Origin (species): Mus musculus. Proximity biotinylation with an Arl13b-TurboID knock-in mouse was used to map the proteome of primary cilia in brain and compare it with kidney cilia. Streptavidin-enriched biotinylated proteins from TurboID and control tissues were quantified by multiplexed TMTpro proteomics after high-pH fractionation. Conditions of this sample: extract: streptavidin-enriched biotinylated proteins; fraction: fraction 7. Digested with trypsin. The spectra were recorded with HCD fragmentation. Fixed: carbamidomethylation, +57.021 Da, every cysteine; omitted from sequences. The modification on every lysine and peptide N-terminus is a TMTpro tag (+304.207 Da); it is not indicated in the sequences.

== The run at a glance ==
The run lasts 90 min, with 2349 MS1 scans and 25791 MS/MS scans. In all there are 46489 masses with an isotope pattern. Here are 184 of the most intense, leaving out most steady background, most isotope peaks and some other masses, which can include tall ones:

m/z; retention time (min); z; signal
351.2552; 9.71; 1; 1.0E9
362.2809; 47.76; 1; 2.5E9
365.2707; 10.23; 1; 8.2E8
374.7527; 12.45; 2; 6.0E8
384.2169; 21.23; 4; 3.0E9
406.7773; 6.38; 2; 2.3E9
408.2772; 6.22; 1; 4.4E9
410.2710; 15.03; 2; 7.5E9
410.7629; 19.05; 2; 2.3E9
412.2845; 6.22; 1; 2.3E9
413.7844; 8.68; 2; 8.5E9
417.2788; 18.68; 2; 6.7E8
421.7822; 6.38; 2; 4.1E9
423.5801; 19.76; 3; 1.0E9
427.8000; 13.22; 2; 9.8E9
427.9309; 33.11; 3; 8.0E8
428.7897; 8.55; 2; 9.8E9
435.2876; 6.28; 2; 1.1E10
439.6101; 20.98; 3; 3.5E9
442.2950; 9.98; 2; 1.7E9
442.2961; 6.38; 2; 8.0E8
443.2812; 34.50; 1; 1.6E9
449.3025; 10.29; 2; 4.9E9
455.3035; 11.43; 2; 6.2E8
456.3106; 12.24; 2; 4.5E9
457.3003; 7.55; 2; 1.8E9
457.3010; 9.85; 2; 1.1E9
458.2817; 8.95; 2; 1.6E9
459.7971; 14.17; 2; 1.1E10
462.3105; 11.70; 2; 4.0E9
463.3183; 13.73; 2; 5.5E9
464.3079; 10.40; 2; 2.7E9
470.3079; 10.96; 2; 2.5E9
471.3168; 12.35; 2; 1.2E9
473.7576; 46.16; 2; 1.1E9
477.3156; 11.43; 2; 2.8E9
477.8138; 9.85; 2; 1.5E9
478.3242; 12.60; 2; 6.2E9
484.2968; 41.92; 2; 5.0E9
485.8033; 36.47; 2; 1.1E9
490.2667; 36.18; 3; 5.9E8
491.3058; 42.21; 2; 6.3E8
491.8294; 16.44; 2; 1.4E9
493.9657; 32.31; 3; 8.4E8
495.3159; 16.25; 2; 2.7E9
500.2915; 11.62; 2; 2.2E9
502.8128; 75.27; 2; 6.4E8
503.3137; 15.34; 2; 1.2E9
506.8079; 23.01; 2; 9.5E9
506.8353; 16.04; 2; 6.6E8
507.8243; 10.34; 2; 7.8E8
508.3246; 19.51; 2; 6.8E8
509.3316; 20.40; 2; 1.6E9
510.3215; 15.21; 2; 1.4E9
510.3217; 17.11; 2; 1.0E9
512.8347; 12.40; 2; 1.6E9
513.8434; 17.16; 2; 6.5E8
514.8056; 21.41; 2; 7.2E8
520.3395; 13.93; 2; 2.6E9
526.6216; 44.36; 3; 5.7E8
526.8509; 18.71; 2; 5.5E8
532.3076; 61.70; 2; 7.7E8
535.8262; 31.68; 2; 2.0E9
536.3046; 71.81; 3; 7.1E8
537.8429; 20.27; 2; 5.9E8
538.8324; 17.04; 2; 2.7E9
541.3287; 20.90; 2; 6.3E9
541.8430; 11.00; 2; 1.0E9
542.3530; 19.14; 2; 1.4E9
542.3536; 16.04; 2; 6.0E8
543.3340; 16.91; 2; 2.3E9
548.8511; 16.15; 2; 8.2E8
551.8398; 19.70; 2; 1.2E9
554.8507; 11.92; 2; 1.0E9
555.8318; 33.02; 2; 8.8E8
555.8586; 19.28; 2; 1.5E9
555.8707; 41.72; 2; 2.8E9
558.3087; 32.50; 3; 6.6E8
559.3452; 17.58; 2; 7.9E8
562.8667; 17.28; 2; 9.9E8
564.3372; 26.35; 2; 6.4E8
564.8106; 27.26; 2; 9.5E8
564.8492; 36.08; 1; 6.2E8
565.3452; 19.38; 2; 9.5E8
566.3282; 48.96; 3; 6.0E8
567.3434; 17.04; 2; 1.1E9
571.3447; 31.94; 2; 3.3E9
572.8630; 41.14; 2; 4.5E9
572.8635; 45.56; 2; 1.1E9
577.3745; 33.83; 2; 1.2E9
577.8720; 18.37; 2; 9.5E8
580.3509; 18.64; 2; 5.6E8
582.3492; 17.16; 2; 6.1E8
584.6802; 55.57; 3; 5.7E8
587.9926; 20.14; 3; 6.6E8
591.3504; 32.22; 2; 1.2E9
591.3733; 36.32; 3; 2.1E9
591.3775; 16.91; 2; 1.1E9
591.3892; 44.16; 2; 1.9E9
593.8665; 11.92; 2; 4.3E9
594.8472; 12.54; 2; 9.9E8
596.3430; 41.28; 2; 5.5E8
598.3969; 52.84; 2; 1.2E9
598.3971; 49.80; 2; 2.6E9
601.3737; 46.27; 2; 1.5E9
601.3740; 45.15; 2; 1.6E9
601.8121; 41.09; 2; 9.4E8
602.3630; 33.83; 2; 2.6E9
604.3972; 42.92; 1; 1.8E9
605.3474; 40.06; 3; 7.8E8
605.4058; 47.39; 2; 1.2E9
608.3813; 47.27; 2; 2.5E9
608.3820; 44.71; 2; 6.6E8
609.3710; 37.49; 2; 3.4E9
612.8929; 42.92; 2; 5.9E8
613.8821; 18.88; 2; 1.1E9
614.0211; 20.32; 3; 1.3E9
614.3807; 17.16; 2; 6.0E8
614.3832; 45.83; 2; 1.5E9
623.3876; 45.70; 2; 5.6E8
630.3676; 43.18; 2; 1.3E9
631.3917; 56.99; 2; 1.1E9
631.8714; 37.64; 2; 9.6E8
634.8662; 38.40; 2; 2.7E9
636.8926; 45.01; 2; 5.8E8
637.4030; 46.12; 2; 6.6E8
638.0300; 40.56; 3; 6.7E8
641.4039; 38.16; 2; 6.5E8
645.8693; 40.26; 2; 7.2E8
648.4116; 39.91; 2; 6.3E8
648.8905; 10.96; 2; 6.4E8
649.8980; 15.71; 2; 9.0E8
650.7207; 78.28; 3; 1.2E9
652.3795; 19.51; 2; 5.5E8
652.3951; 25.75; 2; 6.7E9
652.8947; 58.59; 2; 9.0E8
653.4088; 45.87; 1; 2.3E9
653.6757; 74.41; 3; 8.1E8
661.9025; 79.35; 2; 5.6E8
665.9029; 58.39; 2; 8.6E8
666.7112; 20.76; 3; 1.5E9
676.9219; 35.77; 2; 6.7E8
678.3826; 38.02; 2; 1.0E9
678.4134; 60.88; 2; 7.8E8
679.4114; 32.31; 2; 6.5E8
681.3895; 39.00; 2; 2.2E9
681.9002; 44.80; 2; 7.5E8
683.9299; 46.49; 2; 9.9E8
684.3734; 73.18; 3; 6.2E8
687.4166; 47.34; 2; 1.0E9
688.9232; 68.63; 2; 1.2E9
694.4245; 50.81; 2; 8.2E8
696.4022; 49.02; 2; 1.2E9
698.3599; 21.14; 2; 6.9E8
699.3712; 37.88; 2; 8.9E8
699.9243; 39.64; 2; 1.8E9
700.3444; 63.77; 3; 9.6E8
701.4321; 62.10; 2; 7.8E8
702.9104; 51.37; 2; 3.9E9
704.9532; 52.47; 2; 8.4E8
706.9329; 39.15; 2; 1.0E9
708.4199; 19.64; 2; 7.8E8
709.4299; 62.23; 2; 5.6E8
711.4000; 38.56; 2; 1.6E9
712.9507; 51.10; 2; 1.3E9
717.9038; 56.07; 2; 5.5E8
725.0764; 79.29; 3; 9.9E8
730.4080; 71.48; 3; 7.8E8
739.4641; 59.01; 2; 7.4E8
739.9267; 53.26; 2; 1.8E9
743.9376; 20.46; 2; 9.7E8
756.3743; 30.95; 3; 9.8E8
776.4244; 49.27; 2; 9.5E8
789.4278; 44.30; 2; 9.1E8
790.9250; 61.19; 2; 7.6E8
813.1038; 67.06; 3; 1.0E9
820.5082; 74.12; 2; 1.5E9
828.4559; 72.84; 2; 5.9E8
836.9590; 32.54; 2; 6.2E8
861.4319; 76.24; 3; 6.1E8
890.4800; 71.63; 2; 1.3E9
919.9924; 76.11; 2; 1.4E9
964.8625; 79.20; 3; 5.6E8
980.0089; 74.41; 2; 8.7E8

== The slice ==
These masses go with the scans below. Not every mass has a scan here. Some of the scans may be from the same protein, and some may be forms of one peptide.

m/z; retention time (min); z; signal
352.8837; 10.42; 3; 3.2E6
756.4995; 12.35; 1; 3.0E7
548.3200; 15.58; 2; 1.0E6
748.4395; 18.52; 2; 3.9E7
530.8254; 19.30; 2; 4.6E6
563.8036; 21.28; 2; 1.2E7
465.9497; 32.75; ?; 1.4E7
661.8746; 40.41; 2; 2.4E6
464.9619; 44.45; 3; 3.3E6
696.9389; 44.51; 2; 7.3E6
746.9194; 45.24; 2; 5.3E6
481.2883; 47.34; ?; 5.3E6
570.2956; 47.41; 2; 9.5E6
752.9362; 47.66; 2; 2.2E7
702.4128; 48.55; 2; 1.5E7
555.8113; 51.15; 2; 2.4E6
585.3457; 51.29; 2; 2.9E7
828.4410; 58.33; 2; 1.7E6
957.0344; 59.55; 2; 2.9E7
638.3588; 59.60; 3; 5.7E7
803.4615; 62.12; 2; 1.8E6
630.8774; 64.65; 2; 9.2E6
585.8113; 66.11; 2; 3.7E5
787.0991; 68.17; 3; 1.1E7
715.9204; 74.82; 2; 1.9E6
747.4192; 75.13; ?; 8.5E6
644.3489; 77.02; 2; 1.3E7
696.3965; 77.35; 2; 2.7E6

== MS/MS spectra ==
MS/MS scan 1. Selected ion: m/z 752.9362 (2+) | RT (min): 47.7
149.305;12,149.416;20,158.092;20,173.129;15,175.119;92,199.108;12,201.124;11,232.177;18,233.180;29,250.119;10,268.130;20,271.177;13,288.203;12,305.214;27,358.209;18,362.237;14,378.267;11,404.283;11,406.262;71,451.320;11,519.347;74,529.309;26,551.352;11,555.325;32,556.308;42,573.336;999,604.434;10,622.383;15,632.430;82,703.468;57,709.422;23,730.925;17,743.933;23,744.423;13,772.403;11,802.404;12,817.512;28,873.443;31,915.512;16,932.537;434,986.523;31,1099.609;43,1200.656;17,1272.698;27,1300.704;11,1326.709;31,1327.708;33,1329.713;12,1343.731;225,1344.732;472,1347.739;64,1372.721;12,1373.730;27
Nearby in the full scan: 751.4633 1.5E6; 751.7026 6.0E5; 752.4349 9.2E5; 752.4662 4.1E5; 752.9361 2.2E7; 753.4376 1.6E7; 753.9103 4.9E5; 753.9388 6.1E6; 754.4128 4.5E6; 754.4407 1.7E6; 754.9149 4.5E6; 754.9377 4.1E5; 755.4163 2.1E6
Candidate peptides:
#1 TLLANDPTSLR (prob. 99%)
Source protein: Serine/threonine-protein kinase mTOR (Mtor, Q9JLN9)
Matched peaks: 175.119 (y1), 288.203 (y2), 573.336 (y5), 802.404 (y7), 873.443 (y8), 986.523 (y9), 1099.609 (y10), 406.262 (b1), 519.347 (b2), 632.430 (b3), 703.468 (b4), 817.512 (b5), 932.537 (b6), 158.092 (y1-NH3), 271.177 (y2-NH3), 358.209 (y3-NH3), 555.325 (y5-H2O), 556.308 (y5-NH3), 915.512 (b6-NH3), 378.267 (a1), 604.434 (a3), 743.933 (parent-H2O++), 744.423 (parent-NH3++), 173.129 (internal SL-CO), 199.108 (internal PT), 201.124 (internal SL), 305.214 (tag ion)

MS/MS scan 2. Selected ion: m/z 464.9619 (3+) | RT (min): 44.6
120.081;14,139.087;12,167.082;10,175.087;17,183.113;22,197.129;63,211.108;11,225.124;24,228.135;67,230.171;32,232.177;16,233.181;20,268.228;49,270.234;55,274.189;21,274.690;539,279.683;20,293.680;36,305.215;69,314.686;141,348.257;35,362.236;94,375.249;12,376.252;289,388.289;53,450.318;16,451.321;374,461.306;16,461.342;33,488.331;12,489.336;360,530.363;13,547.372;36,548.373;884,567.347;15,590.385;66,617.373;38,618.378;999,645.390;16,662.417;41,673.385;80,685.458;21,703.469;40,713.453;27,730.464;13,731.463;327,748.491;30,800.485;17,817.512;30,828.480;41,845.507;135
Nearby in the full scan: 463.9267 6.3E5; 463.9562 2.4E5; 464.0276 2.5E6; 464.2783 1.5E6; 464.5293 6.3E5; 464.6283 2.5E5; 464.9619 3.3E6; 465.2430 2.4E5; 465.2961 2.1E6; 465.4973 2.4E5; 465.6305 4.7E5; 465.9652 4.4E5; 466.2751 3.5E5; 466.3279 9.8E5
Candidate peptides:
#1 AIELNPK (prob. 95%)
Source protein: Regulator of microtubule dynamics protein 1 (Rmdn1, Q9DCV4) (or a close relative)
Matched peaks: 451.321 (y1), 548.373 (y2), 274.690 (y2++), 662.417 (y3), 376.252 (b1), 489.336 (b2), 618.378 (b3), 731.463 (b4), 845.507 (b5), 530.363 (y2-H2O), 645.390 (y3-NH3), 713.453 (b4-H2O), 828.480 (b5-NH3), 348.257 (a1), 461.342 (a2), 590.385 (a3), 703.469 (a4), 817.512 (a5), 228.135 (internal LN), 305.215 (tag ion)

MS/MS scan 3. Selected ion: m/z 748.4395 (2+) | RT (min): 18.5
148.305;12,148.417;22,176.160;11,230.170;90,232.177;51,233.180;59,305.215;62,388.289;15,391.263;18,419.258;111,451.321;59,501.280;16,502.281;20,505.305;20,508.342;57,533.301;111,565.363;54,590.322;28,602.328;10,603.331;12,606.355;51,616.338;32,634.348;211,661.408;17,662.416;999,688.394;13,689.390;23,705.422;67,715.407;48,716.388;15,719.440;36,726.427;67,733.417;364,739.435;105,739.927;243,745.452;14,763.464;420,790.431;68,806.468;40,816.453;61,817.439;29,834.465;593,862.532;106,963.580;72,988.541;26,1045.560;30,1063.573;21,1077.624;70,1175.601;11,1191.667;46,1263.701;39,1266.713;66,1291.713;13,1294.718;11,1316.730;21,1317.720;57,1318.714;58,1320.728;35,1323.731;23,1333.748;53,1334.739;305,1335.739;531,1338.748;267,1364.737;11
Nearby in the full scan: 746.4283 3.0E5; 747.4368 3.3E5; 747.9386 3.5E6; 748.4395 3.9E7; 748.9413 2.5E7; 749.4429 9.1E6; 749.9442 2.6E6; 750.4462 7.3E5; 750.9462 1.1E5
Candidate peptides:
#1 NNTVTPGGK (prob. 99%)
Source protein: Large ribosomal subunit protein eL33 (Rpl35a, O55142)
Matched peaks: 451.321 (y1), 508.342 (y2), 565.363 (y3), 662.416 (y4), 763.464 (y5), 862.532 (y6), 963.580 (y7), 1077.624 (y8), 419.258 (b1), 533.301 (b2), 634.348 (b3), 733.417 (b4), 834.465 (b5), 988.541 (b7), 1045.560 (b8), 745.452 (y5-H2O), 616.338 (b3-H2O), 715.407 (b4-H2O), 716.388 (b4-NH3), 816.453 (b5-H2O), 817.439 (b5-NH3), 391.263 (a1), 505.305 (a2), 606.355 (a3), 705.422 (a4), 806.468 (a5), 739.435 (parent-H2O++), 739.927 (parent-NH3++), 305.215 (tag ion)

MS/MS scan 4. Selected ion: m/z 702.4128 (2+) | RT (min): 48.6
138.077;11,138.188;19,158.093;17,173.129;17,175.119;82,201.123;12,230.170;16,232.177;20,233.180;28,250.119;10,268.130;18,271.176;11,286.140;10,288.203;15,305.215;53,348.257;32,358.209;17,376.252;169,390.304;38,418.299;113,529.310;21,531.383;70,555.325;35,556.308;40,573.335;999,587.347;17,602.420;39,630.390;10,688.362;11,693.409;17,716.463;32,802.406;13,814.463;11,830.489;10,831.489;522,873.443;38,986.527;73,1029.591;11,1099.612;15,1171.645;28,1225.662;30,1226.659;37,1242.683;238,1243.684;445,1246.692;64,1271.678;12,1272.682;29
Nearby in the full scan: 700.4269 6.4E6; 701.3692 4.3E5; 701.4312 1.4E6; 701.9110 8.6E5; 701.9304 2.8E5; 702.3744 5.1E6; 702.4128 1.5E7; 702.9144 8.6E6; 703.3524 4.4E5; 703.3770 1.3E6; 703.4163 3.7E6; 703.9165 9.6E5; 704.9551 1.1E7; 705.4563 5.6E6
Relative to scan 1, the neutral mass is about 101.05 Da lighter. Recurring here: scan 1's y1, y2, y5, y7, y8 and y9. Shifted by that mass: scan 1's b2 to 418.299 (b1 here), b3 to 531.383 (b2 here), b4 to 602.420 (b3 here), b5 to 716.463 (b4 here), b6 to 831.489 (b5 here).
Candidate peptides:
#1 LLANDPTSLR (prob. 99%)
Source protein: Serine/threonine-protein kinase mTOR (Mtor, Q9JLN9)
Matched peaks: 175.119 (y1), 288.203 (y2), 573.335 (y5), 688.362 (y6), 802.406 (y7), 873.443 (y8), 986.527 (y9), 418.299 (b1), 531.383 (b2), 602.420 (b3), 716.463 (b4), 831.489 (b5), 1029.591 (b7), 158.093 (y1-NH3), 271.176 (y2-NH3), 358.209 (y3-NH3), 555.325 (y5-H2O), 556.308 (y5-NH3), 814.463 (b5-NH3), 390.304 (a1), 693.409 (parent-H2O++), 173.129 (internal SL-CO), 201.123 (internal SL), 268.130 (internal PTS-H2O), 286.140 (internal PTS), 305.215 (tag ion)

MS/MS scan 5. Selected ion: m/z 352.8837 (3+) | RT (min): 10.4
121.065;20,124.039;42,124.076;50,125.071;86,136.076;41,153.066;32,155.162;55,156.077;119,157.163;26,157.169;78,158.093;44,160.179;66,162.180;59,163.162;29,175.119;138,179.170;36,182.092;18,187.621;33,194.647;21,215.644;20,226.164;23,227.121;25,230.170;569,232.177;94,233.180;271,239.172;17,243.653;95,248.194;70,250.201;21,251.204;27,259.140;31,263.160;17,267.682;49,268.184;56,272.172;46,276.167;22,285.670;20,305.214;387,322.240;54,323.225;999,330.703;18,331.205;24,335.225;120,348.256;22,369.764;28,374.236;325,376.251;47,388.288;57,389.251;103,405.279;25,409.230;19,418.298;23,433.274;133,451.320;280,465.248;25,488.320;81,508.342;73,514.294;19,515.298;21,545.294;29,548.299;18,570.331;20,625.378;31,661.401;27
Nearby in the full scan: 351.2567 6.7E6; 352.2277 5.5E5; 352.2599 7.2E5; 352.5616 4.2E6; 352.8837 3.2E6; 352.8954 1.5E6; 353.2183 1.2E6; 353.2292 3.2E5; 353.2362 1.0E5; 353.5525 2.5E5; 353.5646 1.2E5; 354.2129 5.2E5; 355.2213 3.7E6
Candidate peptides: none found

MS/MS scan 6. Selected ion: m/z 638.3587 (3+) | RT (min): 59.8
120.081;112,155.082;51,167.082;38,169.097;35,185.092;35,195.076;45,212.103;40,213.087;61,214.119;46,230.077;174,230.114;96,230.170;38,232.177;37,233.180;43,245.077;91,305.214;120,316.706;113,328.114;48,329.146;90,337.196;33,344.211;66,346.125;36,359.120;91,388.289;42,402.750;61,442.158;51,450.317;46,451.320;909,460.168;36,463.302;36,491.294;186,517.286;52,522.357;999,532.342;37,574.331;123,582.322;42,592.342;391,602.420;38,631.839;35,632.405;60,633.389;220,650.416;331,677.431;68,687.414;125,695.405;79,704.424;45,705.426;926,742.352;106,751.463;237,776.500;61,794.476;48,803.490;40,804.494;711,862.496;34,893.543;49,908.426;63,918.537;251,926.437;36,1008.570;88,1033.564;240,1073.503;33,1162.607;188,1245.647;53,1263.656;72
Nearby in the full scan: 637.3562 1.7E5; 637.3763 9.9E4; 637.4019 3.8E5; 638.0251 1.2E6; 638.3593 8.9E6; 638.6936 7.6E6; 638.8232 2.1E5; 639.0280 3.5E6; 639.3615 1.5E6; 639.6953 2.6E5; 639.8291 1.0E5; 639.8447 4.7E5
Candidate peptides:
#1 WTLVNDETQAK (prob. 99%)
Source protein: Serine/threonine-protein kinase mTOR (Mtor, Q9JLN9)
Matched peaks: 451.320 (y1), 522.357 (y2), 650.416 (y3), 751.463 (y4), 491.294 (b1), 592.342 (b2), 705.426 (b3), 804.494 (b4), 918.537 (b5), 1033.564 (b6), 1162.607 (b7), 1263.656 (b8), 632.405 (y3-H2O), 633.389 (y3-NH3), 862.496 (y5-H2O), 574.331 (b2-H2O), 687.414 (b3-H2O), 1245.647 (b8-H2O), 463.302 (a1), 677.431 (a3), 776.500 (a4), 212.103 (internal TQ-H2O), 214.119 (internal VN), 230.077 (internal ND), 230.114 (internal TQ), 245.077 (internal DE), 328.114 (internal DET-H2O), 329.146 (internal VND), 346.125 (internal DET), 359.120 (internal NDE), 460.168 (internal NDET), 305.214 (tag ion)

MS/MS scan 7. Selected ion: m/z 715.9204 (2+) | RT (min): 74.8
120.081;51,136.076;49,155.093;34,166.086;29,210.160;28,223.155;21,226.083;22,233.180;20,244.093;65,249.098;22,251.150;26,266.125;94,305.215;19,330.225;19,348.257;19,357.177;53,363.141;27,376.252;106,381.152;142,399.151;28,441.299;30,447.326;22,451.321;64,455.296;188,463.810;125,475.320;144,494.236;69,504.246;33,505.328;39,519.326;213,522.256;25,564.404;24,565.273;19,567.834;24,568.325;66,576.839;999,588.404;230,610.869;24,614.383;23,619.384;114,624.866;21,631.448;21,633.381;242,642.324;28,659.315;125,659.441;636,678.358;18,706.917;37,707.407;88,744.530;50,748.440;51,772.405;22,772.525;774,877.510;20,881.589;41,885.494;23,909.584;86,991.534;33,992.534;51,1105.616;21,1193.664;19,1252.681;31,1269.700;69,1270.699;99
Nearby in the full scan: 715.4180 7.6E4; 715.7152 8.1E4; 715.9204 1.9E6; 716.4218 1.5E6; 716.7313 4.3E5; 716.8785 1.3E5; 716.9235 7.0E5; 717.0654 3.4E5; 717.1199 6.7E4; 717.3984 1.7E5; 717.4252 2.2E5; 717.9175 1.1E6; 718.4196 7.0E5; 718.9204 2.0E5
Candidate peptides:
#1 AVLALHQDLF (prob. 99%)
Source protein: Serine/threonine-protein kinase mTOR (Mtor, Q9JLN9)
Matched peaks: 166.086 (y1), 522.256 (y4), 659.315 (y5), 772.405 (y6), 376.252 (b1), 475.320 (b2), 588.404 (b3), 659.441 (b4), 772.525 (b5), 909.584 (b6), 455.296 (b6++), 519.326 (b7++), 576.839 (b8++), 633.381 (b9++), 504.246 (y4-H2O), 567.834 (b8-H2O++), 568.325 (b8-NH3++), 624.866 (b9-NH3++), 348.257 (a1), 447.326 (a2), 631.448 (a4), 744.530 (a5), 881.589 (a6), 706.917 (parent-H2O++), 707.407 (parent-NH3++), 223.155 (internal LH-CO), 244.093 (internal QD), 251.150 (internal LH), 266.125 (internal HQ), 357.177 (internal QDL), 381.152 (internal HQD), 494.236 (internal LHQD), 120.081 (immonium F), 305.215 (tag ion)

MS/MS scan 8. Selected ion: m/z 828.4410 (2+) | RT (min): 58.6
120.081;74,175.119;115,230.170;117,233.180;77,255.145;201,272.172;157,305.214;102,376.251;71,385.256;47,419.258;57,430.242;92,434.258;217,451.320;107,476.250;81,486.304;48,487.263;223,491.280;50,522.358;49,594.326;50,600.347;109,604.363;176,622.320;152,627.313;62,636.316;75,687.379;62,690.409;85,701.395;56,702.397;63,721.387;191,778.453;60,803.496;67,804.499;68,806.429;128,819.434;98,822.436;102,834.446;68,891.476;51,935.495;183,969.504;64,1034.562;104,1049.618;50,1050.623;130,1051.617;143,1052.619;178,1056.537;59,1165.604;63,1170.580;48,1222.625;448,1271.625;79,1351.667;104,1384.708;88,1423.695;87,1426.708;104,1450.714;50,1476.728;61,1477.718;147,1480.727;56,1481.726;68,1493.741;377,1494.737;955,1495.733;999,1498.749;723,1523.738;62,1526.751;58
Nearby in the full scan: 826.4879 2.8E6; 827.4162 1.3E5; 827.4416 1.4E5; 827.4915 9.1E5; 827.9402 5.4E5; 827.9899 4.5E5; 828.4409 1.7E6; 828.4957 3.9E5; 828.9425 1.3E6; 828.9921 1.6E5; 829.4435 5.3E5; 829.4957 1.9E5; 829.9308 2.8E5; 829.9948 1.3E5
Candidate peptides:
#1 EGMVTFSNTLPR (prob. 99%)
Source protein: Phospholipid phosphatase-related protein type 3 (Plppr3, Q7TPB0)
Matched peaks: 175.119 (y1), 272.172 (y2), 385.256 (y3), 486.304 (y4), 600.347 (y5), 687.379 (y6), 834.446 (y7), 935.495 (y8), 1034.562 (y9), 1165.604 (y10), 1222.625 (y11), 434.258 (b1), 491.280 (b2), 622.320 (b3), 721.387 (b4), 822.436 (b5), 969.504 (b6), 1056.537 (b7), 1170.580 (b8), 1271.625 (b9), 1384.708 (b10), 255.145 (y2-NH3), 594.326 (a3), 819.434 (parent-H2O++), 120.081 (immonium F), 305.214 (tag ion)

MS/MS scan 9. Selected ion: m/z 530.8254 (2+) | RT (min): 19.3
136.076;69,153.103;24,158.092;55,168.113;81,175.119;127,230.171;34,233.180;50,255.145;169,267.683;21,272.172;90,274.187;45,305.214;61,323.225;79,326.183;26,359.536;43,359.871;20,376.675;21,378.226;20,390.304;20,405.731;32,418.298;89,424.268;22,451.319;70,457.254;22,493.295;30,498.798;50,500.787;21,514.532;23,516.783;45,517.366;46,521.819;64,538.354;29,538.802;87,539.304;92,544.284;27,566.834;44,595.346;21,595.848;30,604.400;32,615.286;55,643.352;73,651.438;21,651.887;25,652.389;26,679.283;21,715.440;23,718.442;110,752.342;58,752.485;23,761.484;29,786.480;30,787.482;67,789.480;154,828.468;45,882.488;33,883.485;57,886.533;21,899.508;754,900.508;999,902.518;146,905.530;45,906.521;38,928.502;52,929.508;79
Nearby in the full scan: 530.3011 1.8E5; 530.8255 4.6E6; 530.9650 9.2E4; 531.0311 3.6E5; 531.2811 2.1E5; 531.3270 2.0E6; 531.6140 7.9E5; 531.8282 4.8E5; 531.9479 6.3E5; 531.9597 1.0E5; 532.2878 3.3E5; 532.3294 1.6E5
Candidate peptides:
#1 LVSNAPR (prob. 99%)
Source protein: Serine/threonine-protein kinase mTOR (Mtor, Q9JLN9)
Matched peaks: 175.119 (y1), 272.172 (y2), 457.254 (y4), 544.284 (y5), 643.352 (y6), 418.298 (b1), 517.366 (b2), 604.400 (b3), 718.442 (b4), 789.480 (b5), 886.533 (b6), 158.092 (y1-NH3), 255.145 (y2-NH3), 326.183 (y3-NH3), 390.304 (a1), 761.484 (a5), 521.819 (parent-H2O++), 305.214 (tag ion)

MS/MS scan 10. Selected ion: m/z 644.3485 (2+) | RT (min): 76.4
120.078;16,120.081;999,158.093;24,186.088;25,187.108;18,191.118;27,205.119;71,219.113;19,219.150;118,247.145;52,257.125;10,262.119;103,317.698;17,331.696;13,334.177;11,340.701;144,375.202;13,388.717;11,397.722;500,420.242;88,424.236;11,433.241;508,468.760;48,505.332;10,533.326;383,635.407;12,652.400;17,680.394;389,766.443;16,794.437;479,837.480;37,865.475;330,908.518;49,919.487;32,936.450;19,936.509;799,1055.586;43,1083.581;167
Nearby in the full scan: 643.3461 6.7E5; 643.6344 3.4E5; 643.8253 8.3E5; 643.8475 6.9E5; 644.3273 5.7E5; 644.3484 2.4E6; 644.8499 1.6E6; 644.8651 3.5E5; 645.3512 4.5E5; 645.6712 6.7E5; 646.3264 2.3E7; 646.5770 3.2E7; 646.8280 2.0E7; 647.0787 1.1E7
Candidate peptides:
#1 DLFNAAFVS (prob. 99%)
Source protein: Serine/threonine-protein kinase mTOR (Mtor, Q9JLN9)
Matched peaks: 205.119 (y2), 420.242 (b1), 533.326 (b2), 680.394 (b3), 794.437 (b4), 865.475 (b5), 936.509 (b6), 1083.581 (b7), 187.108 (y2-H2O), 334.177 (y3-H2O), 919.487 (b6-NH3), 505.332 (a2), 652.400 (a3), 766.443 (a4), 837.480 (a5), 908.518 (a6), 1055.586 (a7), 158.093 (internal NA-CO), 186.088 (internal NA), 191.118 (internal AF-CO), 219.113 (internal AF), 219.150 (internal FV-CO), 247.145 (internal FV), 257.125 (internal NAA), 262.119 (internal FN), 375.202 (internal LFN), 120.081 (immonium F)

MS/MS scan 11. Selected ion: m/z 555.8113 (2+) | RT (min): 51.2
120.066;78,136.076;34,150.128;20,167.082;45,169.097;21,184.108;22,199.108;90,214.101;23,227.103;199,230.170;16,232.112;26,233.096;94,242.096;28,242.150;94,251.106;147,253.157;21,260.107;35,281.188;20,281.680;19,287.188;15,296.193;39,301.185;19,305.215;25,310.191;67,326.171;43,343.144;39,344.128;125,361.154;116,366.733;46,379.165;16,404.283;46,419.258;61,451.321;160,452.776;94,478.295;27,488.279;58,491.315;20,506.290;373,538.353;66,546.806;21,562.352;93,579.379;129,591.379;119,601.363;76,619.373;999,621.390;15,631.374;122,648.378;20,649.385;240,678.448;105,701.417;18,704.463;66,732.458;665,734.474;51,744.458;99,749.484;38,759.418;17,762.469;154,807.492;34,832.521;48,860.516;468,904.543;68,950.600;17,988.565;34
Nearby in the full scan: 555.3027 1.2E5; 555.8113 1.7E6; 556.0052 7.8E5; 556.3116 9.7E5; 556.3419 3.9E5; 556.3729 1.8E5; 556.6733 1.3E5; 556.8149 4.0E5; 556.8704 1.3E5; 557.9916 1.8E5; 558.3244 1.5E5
Candidate peptides:
#1 NSLIQMT (prob. 99%)
Source protein: Serine/threonine-protein kinase mTOR (Mtor, Q9JLN9)
Matched peaks: 120.066 (y1), 251.106 (y2), 379.165 (y3), 419.258 (b1), 506.290 (b2), 619.373 (b3), 732.458 (b4), 860.516 (b5), 233.096 (y2-H2O), 361.154 (y3-H2O), 488.279 (b2-H2O), 601.363 (b3-H2O), 478.295 (a2), 591.379 (a3), 704.463 (a4), 832.521 (a5), 546.806 (parent-H2O++), 232.112 (internal QM-CO), 242.150 (internal IQ), 260.107 (internal QM), 305.215 (tag ion)

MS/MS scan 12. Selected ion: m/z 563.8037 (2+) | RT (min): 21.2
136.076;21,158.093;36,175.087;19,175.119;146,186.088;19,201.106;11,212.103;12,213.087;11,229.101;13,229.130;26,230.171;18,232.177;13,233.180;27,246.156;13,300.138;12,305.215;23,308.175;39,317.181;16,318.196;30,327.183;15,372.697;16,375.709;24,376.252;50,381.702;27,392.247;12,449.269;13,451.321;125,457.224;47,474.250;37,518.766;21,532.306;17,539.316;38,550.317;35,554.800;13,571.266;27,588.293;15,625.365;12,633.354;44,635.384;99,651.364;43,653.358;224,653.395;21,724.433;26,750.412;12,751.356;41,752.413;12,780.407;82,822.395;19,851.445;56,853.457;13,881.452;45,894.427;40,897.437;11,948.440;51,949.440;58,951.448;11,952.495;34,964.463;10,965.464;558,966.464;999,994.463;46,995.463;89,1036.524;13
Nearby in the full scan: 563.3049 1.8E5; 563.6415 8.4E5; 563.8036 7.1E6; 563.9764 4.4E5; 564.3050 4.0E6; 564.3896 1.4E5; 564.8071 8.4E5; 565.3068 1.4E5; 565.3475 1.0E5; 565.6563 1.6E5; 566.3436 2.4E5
Candidate peptides:
#1 AYNPMAR (prob. 99%)
Source protein: Serine/threonine-protein kinase mTOR (Mtor, Q9JLN9)
Matched peaks: 175.119 (y1), 246.156 (y2), 474.250 (y4), 588.293 (y5), 751.356 (y6), 376.252 (b1), 539.316 (b2), 653.358 (b3), 750.412 (b4), 881.452 (b5), 952.495 (b6), 158.093 (y1-NH3), 229.130 (y2-NH3), 457.224 (y4-NH3), 571.266 (y5-NH3), 625.365 (a3), 853.457 (a5), 554.800 (parent-H2O++), 300.138 (internal PMA), 136.076 (immonium Y), 305.215 (tag ion)

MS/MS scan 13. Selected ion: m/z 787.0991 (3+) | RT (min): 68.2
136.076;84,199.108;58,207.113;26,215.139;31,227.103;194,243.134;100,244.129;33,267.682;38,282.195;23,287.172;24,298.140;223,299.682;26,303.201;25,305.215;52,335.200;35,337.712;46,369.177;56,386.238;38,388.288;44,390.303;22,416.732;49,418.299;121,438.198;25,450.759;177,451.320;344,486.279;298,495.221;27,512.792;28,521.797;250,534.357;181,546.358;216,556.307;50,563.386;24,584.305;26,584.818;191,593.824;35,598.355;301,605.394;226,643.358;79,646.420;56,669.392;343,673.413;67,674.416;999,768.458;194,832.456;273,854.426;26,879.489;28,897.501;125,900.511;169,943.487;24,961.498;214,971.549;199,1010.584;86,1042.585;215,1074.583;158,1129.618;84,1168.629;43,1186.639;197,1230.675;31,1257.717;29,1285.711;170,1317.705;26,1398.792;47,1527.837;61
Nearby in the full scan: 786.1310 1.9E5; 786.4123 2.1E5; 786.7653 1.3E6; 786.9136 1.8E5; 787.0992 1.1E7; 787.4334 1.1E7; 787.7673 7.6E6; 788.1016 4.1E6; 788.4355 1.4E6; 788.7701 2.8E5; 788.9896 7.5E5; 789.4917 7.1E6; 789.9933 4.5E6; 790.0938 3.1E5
Candidate peptides:
#1 LQQPEAASGVLEYAM[Oxidation]K (prob. 99%)
Source protein: Serine/threonine-protein kinase mTOR (Mtor, Q9JLN9)
Matched peaks: 451.320 (y1), 598.355 (y2), 299.682 (y2++), 669.392 (y3), 335.200 (y3++), 832.456 (y4), 416.732 (y4++), 961.498 (y5), 1074.583 (y6), 1230.675 (y8), 1317.705 (y9), 418.299 (b1), 546.358 (b2), 674.416 (b3), 900.511 (b5), 971.549 (b6), 1042.585 (b7), 1129.618 (b8), 1186.639 (b9), 1285.711 (b10), 1398.792 (b11), 1527.837 (b12), 534.357 (y2-CH4SO), 267.682 (y2-CH4SO++), 605.394 (y3-CH4SO), 303.201 (y3-CH4SO++), 768.458 (y4-CH4SO), 897.501 (y5-CH4SO), 943.487 (y5-H2O), 1010.584 (y6-CH4SO), 1168.629 (b9-H2O), 390.303 (a1), 646.420 (a3), 1257.717 (a10), 199.108 (internal PE-CO), 215.139 (internal LE-CO), 227.103 (internal PE), 243.134 (internal LE), 244.129 (internal SGV), 298.140 (internal PEA), 369.177 (internal PEAA), 136.076 (immonium Y), 305.215 (tag ion)

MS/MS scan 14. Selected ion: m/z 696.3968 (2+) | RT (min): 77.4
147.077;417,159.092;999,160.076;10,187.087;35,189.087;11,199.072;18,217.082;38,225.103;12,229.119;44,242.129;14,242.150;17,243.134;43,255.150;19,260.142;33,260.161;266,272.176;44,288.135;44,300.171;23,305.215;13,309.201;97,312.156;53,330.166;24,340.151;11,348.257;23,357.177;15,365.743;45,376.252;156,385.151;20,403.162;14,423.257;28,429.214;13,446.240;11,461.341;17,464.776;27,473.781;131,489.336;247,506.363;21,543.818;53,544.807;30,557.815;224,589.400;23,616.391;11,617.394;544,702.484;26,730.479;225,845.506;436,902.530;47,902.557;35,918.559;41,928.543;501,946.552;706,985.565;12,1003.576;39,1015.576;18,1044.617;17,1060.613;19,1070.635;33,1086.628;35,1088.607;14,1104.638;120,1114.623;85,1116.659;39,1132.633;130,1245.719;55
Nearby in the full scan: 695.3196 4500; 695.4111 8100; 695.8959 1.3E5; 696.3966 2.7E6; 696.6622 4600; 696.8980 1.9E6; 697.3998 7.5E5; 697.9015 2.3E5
Candidate peptides:
#1 AIQIDTWLQ (prob. 99%)
Source protein: Serine/threonine-protein kinase mTOR (Mtor, Q9JLN9)
Matched peaks: 147.077 (y1), 260.161 (y2), 446.240 (y3), 376.252 (b1), 489.336 (b2), 617.394 (b3), 730.479 (b4), 845.506 (b5), 946.552 (b6), 1132.633 (b7), 1245.719 (b8), 242.150 (y2-H2O), 243.134 (y2-NH3), 429.214 (y3-NH3), 928.543 (b6-H2O), 1114.623 (b7-H2O), 348.257 (a1), 461.341 (a2), 589.400 (a3), 702.484 (a4), 918.559 (a6), 1104.638 (a7), 189.087 (internal DT-CO), 199.072 (internal DT-H2O), 217.082 (internal DT), 229.119 (internal ID), 260.142 (internal TW-CO), 272.176 (internal WL-CO), 288.135 (internal TW), 300.171 (internal WL), 312.156 (internal IDT-H2O), 330.166 (internal IDT), 357.177 (internal QID), 385.151 (internal DTW-H2O), 403.162 (internal DTW), 159.092 (immonium W), 305.215 (tag ion)

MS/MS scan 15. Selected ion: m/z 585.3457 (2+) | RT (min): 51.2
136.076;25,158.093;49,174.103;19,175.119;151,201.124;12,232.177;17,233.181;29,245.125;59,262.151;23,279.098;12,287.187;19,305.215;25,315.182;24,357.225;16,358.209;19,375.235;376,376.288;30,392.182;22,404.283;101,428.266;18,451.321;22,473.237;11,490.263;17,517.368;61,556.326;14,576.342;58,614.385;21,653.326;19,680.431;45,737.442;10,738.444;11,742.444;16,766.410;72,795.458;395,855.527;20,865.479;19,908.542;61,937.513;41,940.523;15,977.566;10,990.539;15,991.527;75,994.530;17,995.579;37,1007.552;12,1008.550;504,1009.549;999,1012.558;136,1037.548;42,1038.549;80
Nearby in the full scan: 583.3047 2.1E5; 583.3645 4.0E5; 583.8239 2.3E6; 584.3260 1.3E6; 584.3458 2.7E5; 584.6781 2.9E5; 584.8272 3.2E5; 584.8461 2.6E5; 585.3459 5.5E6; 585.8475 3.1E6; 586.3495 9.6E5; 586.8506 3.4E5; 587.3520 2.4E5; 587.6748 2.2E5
Candidate peptides:
#1 VLYDLSR (prob. 99%)
Source protein: Serine/threonine-protein kinase mTOR (Mtor, Q9JLN9)
Matched peaks: 175.119 (y1), 262.151 (y2), 375.235 (y3), 490.263 (y4), 653.326 (y5), 766.410 (y6), 404.283 (b1), 517.368 (b2), 680.431 (b3), 795.458 (b4), 908.542 (b5), 995.579 (b6), 158.093 (y1-NH3), 245.125 (y2-NH3), 357.225 (y3-H2O), 358.209 (y3-NH3), 473.237 (y4-NH3), 977.566 (b6-H2O), 376.288 (a1), 576.342 (parent-H2O++), 201.124 (internal LS), 279.098 (internal YD), 392.182 (internal LYD), 136.076 (immonium Y), 305.215 (tag ion)

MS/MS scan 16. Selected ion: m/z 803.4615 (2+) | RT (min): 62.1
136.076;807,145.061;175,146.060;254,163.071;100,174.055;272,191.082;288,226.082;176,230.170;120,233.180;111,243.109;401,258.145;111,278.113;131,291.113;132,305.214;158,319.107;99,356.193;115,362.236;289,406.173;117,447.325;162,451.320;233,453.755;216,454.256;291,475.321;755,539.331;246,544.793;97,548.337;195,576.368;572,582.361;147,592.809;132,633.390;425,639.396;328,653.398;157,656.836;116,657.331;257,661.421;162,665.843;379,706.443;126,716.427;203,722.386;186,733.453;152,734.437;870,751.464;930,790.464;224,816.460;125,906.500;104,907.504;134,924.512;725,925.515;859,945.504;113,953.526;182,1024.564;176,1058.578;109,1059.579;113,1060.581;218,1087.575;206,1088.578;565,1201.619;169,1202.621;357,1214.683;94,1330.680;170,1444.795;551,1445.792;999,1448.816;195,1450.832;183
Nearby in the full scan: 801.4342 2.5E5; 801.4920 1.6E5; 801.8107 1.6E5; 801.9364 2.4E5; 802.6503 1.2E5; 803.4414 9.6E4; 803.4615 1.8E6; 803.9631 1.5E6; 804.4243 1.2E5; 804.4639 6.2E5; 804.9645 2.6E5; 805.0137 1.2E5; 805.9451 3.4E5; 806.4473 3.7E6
Candidate peptides:
#1 SGVLEYAMK (prob. 95%)
Source protein: Serine/threonine-protein kinase mTOR (Mtor, Q9JLN9)
Matched peaks: 451.320 (y1), 582.361 (y2), 653.398 (y3), 816.460 (y4), 945.504 (y5), 1214.683 (y8), 548.337 (b3), 661.421 (b4), 790.464 (b5), 953.526 (b6), 1024.564 (b7), 136.076 (immonium Y), 305.214 (tag ion)

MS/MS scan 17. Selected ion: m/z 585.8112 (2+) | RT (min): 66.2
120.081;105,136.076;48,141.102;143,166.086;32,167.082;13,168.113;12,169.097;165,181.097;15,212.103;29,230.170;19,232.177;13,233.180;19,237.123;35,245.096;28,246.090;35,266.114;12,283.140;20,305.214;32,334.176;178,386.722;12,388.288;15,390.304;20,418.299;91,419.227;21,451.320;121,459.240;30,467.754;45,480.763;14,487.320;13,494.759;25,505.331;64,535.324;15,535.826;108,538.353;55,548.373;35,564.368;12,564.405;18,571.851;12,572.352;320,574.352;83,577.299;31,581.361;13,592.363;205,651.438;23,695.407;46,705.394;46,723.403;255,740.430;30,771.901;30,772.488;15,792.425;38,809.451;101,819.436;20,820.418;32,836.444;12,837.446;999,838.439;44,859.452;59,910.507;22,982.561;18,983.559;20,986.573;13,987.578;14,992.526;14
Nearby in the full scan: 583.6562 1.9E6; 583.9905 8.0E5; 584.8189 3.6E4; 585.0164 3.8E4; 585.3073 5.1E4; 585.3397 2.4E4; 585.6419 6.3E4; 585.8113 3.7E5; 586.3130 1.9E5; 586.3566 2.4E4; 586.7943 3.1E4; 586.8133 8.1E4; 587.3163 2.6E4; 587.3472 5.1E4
Candidate peptides:
#1 LSSMNPAF (prob. 99%)
Source protein: Serine/threonine-protein kinase mTOR (Mtor, Q9JLN9)
Matched peaks: 166.086 (y1), 237.123 (y2), 334.176 (y3), 418.299 (b1), 505.331 (b2), 592.363 (b3), 723.403 (b4), 837.446 (b5), 487.320 (b2-H2O), 574.352 (b3-H2O), 705.394 (b4-H2O), 819.436 (b5-H2O), 820.418 (b5-NH3), 390.304 (a1), 564.368 (a3), 695.407 (a4), 809.451 (a5), 577.299 (parent-NH3++), 141.102 (internal PA-CO), 169.097 (internal PA), 212.103 (internal NP), 246.090 (internal MN), 283.140 (internal NPA), 120.081 (immonium F), 305.214 (tag ion)

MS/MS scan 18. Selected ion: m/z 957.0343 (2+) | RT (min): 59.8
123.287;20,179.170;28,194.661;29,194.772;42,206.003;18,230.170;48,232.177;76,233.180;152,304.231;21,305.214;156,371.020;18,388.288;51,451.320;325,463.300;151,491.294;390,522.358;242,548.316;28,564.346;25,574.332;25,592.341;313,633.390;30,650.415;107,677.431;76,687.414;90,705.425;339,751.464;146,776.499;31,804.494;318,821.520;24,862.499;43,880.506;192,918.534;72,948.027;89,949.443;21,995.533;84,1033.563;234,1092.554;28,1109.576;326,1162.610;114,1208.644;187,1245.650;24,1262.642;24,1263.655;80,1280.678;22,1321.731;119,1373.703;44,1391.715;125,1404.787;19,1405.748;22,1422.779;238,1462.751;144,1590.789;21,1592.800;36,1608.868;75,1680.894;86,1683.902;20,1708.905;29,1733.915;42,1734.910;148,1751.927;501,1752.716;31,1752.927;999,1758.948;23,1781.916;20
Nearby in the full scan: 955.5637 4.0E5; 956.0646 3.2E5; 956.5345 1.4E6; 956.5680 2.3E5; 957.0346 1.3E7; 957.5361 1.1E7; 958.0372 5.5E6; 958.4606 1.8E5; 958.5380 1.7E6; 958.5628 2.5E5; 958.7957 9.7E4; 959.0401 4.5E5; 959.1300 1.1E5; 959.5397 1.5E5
The same neutral mass as scan 6, in a different charge state and at about the same time. Shared peaks include scan 6's b5, b6, b7, b8, y1, y2, y3 and y4.
Candidate peptides:
#1 WTLVNDETQAK (prob. 99%)
Source protein: Serine/threonine-protein kinase mTOR (Mtor, Q9JLN9)
Matched peaks: 451.320 (y1), 522.358 (y2), 650.415 (y3), 751.464 (y4), 880.506 (y5), 995.533 (y6), 1109.576 (y7), 1208.644 (y8), 1321.731 (y9), 1422.779 (y10), 491.294 (b1), 592.341 (b2), 705.425 (b3), 804.494 (b4), 918.534 (b5), 1033.563 (b6), 1162.610 (b7), 1263.655 (b8), 1391.715 (b9), 1462.751 (b10), 633.390 (y3-NH3), 862.499 (y5-H2O), 1092.554 (y7-NH3), 1405.748 (y10-NH3), 574.332 (b2-H2O), 687.414 (b3-H2O), 1245.650 (b8-H2O), 1373.703 (b9-H2O), 463.300 (a1), 564.346 (a2), 677.431 (a3), 776.499 (a4), 948.027 (parent-H2O++), 305.214 (tag ion)

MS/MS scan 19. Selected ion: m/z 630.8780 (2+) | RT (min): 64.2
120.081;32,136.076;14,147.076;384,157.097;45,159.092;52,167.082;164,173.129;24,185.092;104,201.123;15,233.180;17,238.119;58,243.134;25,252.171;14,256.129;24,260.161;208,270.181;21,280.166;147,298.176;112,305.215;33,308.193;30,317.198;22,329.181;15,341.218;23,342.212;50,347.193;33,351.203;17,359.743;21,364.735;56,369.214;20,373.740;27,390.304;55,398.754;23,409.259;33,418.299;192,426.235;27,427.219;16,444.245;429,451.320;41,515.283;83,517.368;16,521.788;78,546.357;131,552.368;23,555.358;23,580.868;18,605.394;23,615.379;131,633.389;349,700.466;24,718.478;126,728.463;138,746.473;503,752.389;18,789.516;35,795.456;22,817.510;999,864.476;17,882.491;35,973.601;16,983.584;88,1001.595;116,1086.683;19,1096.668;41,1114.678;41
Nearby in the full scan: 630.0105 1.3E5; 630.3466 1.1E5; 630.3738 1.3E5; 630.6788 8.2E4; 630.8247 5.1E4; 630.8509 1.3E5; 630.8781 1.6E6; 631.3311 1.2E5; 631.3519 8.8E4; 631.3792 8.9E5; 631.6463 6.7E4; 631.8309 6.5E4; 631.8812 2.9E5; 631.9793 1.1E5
Candidate peptides:
#1 IQSIAPSLQ (prob. 99%)
Source protein: Serine/threonine-protein kinase mTOR (Mtor, Q9JLN9)
Matched peaks: 147.076 (y1), 260.161 (y2), 347.193 (y3), 444.245 (y4), 515.283 (y5), 418.299 (b1), 546.357 (b2), 633.389 (b3), 746.473 (b4), 817.510 (b5), 1001.595 (b7), 1114.678 (b8), 243.134 (y2-NH3), 329.181 (y3-H2O), 426.235 (y4-H2O), 427.219 (y4-NH3), 615.379 (b3-H2O), 728.463 (b4-H2O), 983.584 (b7-H2O), 1096.668 (b8-H2O), 390.304 (a1), 605.394 (a3), 718.478 (a4), 789.516 (a5), 973.601 (a7), 1086.683 (a8), 157.097 (internal PS-CO), 167.082 (internal PS-H2O), 173.129 (internal SI-CO), 185.092 (internal PS), 201.123 (internal SI), 238.119 (internal APS-H2O), 256.129 (internal APS), 280.166 (internal PSL-H2O), 298.176 (internal PSL), 369.214 (internal SIAP), 305.215 (tag ion)

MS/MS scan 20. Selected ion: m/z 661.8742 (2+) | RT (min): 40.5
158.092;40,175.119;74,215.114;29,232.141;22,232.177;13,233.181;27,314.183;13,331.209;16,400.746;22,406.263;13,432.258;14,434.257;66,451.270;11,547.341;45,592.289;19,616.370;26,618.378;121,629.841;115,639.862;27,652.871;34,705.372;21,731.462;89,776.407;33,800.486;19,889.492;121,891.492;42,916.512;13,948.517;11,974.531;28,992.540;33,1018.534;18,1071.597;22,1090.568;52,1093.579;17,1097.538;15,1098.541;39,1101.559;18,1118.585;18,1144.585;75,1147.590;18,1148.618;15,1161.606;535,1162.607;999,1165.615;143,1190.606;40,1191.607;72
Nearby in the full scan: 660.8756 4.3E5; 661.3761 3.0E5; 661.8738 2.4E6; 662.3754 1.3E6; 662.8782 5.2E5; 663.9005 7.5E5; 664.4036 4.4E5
Candidate peptides:
#1 ELAICTVGR (prob. 99%)
Source protein: Serine/threonine-protein kinase mTOR (Mtor, Q9JLN9)
Matched peaks: 175.119 (y1), 232.141 (y2), 331.209 (y3), 432.258 (y4), 592.289 (y5), 705.372 (y6), 776.407 (y7), 889.492 (y8), 434.257 (b1), 547.341 (b2), 618.378 (b3), 731.462 (b4), 891.492 (b5), 992.540 (b6), 158.092 (y1-NH3), 215.114 (y2-NH3), 314.183 (y3-NH3), 974.531 (b6-H2O), 406.263 (a1), 652.871 (parent-H2O++)

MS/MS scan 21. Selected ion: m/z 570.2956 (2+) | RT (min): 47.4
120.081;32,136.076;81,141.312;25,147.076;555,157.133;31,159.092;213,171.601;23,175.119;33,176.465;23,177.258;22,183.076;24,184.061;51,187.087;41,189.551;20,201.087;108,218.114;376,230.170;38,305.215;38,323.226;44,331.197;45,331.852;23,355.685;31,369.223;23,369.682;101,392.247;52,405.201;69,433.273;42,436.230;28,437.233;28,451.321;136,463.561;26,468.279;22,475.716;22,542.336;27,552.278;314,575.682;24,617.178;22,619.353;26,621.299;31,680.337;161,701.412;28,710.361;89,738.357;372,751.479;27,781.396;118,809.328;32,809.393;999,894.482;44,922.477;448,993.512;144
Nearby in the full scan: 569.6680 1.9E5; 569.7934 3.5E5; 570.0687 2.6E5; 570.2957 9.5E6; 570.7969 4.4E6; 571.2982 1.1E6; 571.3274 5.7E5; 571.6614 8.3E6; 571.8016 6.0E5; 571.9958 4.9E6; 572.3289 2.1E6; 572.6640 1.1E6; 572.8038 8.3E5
Candidate peptides:
#1 SCWALAQ (prob. 99%)
Source protein: Serine/threonine-protein kinase mTOR (Mtor, Q9JLN9)
Matched peaks: 147.076 (y1), 218.114 (y2), 331.197 (y3), 392.247 (b1), 552.278 (b2), 738.357 (b3), 809.393 (b4), 922.477 (b5), 993.512 (b6), 201.087 (y2-NH3), 710.361 (a3), 781.396 (a4), 894.482 (a5), 159.092 (immonium W), 305.215 (tag ion)

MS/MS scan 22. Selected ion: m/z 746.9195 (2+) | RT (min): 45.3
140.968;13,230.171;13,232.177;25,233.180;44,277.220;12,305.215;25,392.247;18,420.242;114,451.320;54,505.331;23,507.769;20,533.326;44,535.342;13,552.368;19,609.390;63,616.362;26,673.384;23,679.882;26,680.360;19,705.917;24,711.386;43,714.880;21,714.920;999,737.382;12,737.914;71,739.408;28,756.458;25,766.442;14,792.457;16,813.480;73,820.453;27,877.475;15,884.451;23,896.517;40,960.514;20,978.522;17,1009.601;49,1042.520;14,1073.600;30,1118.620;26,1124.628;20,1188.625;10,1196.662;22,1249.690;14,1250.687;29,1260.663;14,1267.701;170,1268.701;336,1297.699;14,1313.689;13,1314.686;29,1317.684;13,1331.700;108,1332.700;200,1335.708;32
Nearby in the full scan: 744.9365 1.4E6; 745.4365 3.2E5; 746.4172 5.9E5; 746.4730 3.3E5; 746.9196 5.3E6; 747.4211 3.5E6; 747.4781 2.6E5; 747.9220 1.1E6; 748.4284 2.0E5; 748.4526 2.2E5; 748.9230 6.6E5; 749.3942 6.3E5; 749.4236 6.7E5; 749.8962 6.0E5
Candidate peptides:
#1 DLM[Oxidation]GFGTK (prob. 99%)
Source protein: Serine/threonine-protein kinase mTOR (Mtor, Q9JLN9)
Matched peaks: 451.320 (y1), 552.368 (y2), 609.390 (y3), 756.458 (y4), 813.480 (y5), 960.514 (y6), 1073.600 (y7), 420.242 (b1), 533.326 (b2), 680.360 (b3), 737.382 (b4), 884.451 (b5), 1042.520 (b7), 535.342 (y2-NH3), 896.517 (y6-CH4SO), 1009.601 (y7-CH4SO), 616.362 (b3-CH4SO), 673.384 (b4-CH4SO), 820.453 (b5-CH4SO), 877.475 (b6-CH4SO), 978.522 (b7-CH4SO), 392.247 (a1), 505.331 (a2), 714.920 (parent-CH4SO++), 737.914 (parent-H2O++), 305.215 (tag ion)

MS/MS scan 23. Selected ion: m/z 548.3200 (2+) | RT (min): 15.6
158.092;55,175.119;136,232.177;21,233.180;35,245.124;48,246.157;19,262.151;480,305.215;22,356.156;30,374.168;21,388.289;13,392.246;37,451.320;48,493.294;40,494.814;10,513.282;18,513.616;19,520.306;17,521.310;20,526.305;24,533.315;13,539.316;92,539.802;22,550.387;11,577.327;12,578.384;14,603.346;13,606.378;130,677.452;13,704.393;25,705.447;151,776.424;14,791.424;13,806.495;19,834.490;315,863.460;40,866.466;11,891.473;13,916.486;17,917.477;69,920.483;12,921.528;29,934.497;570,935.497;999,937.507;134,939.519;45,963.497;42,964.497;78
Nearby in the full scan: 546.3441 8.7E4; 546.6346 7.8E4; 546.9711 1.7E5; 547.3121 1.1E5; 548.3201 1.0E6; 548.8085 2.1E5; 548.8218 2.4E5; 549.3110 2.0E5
Candidate peptides:
#1 STLVESR (prob. 99%)
Source protein: Serine/threonine-protein kinase mTOR (Mtor, Q9JLN9)
Matched peaks: 175.119 (y1), 262.151 (y2), 603.346 (y5), 704.393 (y6), 392.246 (b1), 493.294 (b2), 606.378 (b3), 705.447 (b4), 834.490 (b5), 921.528 (b6), 158.092 (y1-NH3), 245.124 (y2-NH3), 374.168 (y3-NH3), 578.384 (a3), 677.452 (a4), 806.495 (a5), 539.316 (parent-H2O++), 539.802 (parent-NH3++), 305.215 (tag ion)

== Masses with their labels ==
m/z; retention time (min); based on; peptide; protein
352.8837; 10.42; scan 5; unlabelled; -
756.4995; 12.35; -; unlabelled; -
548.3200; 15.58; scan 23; STLVESR; Mtor
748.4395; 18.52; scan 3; NNTVTPGGK; Rpl35a
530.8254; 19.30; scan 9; LVSNAPR; Mtor
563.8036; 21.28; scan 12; AYNPMAR; Mtor
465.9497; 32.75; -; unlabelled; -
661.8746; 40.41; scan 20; ELAICTVGR; Mtor
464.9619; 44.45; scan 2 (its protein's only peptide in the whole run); AIELNPK; Rmdn1 (or a close relative) (rests on one peptide)
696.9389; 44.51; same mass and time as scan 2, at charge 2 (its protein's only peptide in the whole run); AIELNPK; Rmdn1 (or a close relative) (rests on one peptide)
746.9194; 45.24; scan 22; DLM[Oxidation]GFGTK; Mtor
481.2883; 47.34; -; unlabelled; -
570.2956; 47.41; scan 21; SCWALAQ; Mtor
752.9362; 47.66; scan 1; TLLANDPTSLR; Mtor
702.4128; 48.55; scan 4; LLANDPTSLR; Mtor
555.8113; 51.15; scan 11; NSLIQMT; Mtor
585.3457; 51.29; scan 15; VLYDLSR; Mtor
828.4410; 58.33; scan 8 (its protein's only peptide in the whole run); EGMVTFSNTLPR; Plppr3 (rests on one peptide)
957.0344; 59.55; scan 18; WTLVNDETQAK; Mtor
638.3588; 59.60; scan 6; WTLVNDETQAK; Mtor
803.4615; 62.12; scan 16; SGVLEYAMK; Mtor
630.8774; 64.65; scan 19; IQSIAPSLQ; Mtor
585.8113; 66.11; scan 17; LSSMNPAF; Mtor
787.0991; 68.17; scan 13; LQQPEAASGVLEYAM[Oxidation]K; Mtor
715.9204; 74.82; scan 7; AVLALHQDLF; Mtor
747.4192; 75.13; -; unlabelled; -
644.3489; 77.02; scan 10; DLFNAAFVS; Mtor
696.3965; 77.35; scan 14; AIQIDTWLQ; Mtor

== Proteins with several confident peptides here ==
- Scans 1, 4, 6, 7, 9, 10, 11, 12, 13, 14, 15, 16, 17, 18, 19, 20, 21, 22 and 23: 18 peptides of Serine/threonine-protein kinase mTOR (Mtor, Q9JLN9). These scans cover residues 302-309, 354-360, 385-391, 520-526, 709-725, 760-766, 1302-1324, 1423-1438, 1501-1511, 1548-1557, 1929-1937, 2153-2161 and 2207-2217 of its 2549 residues.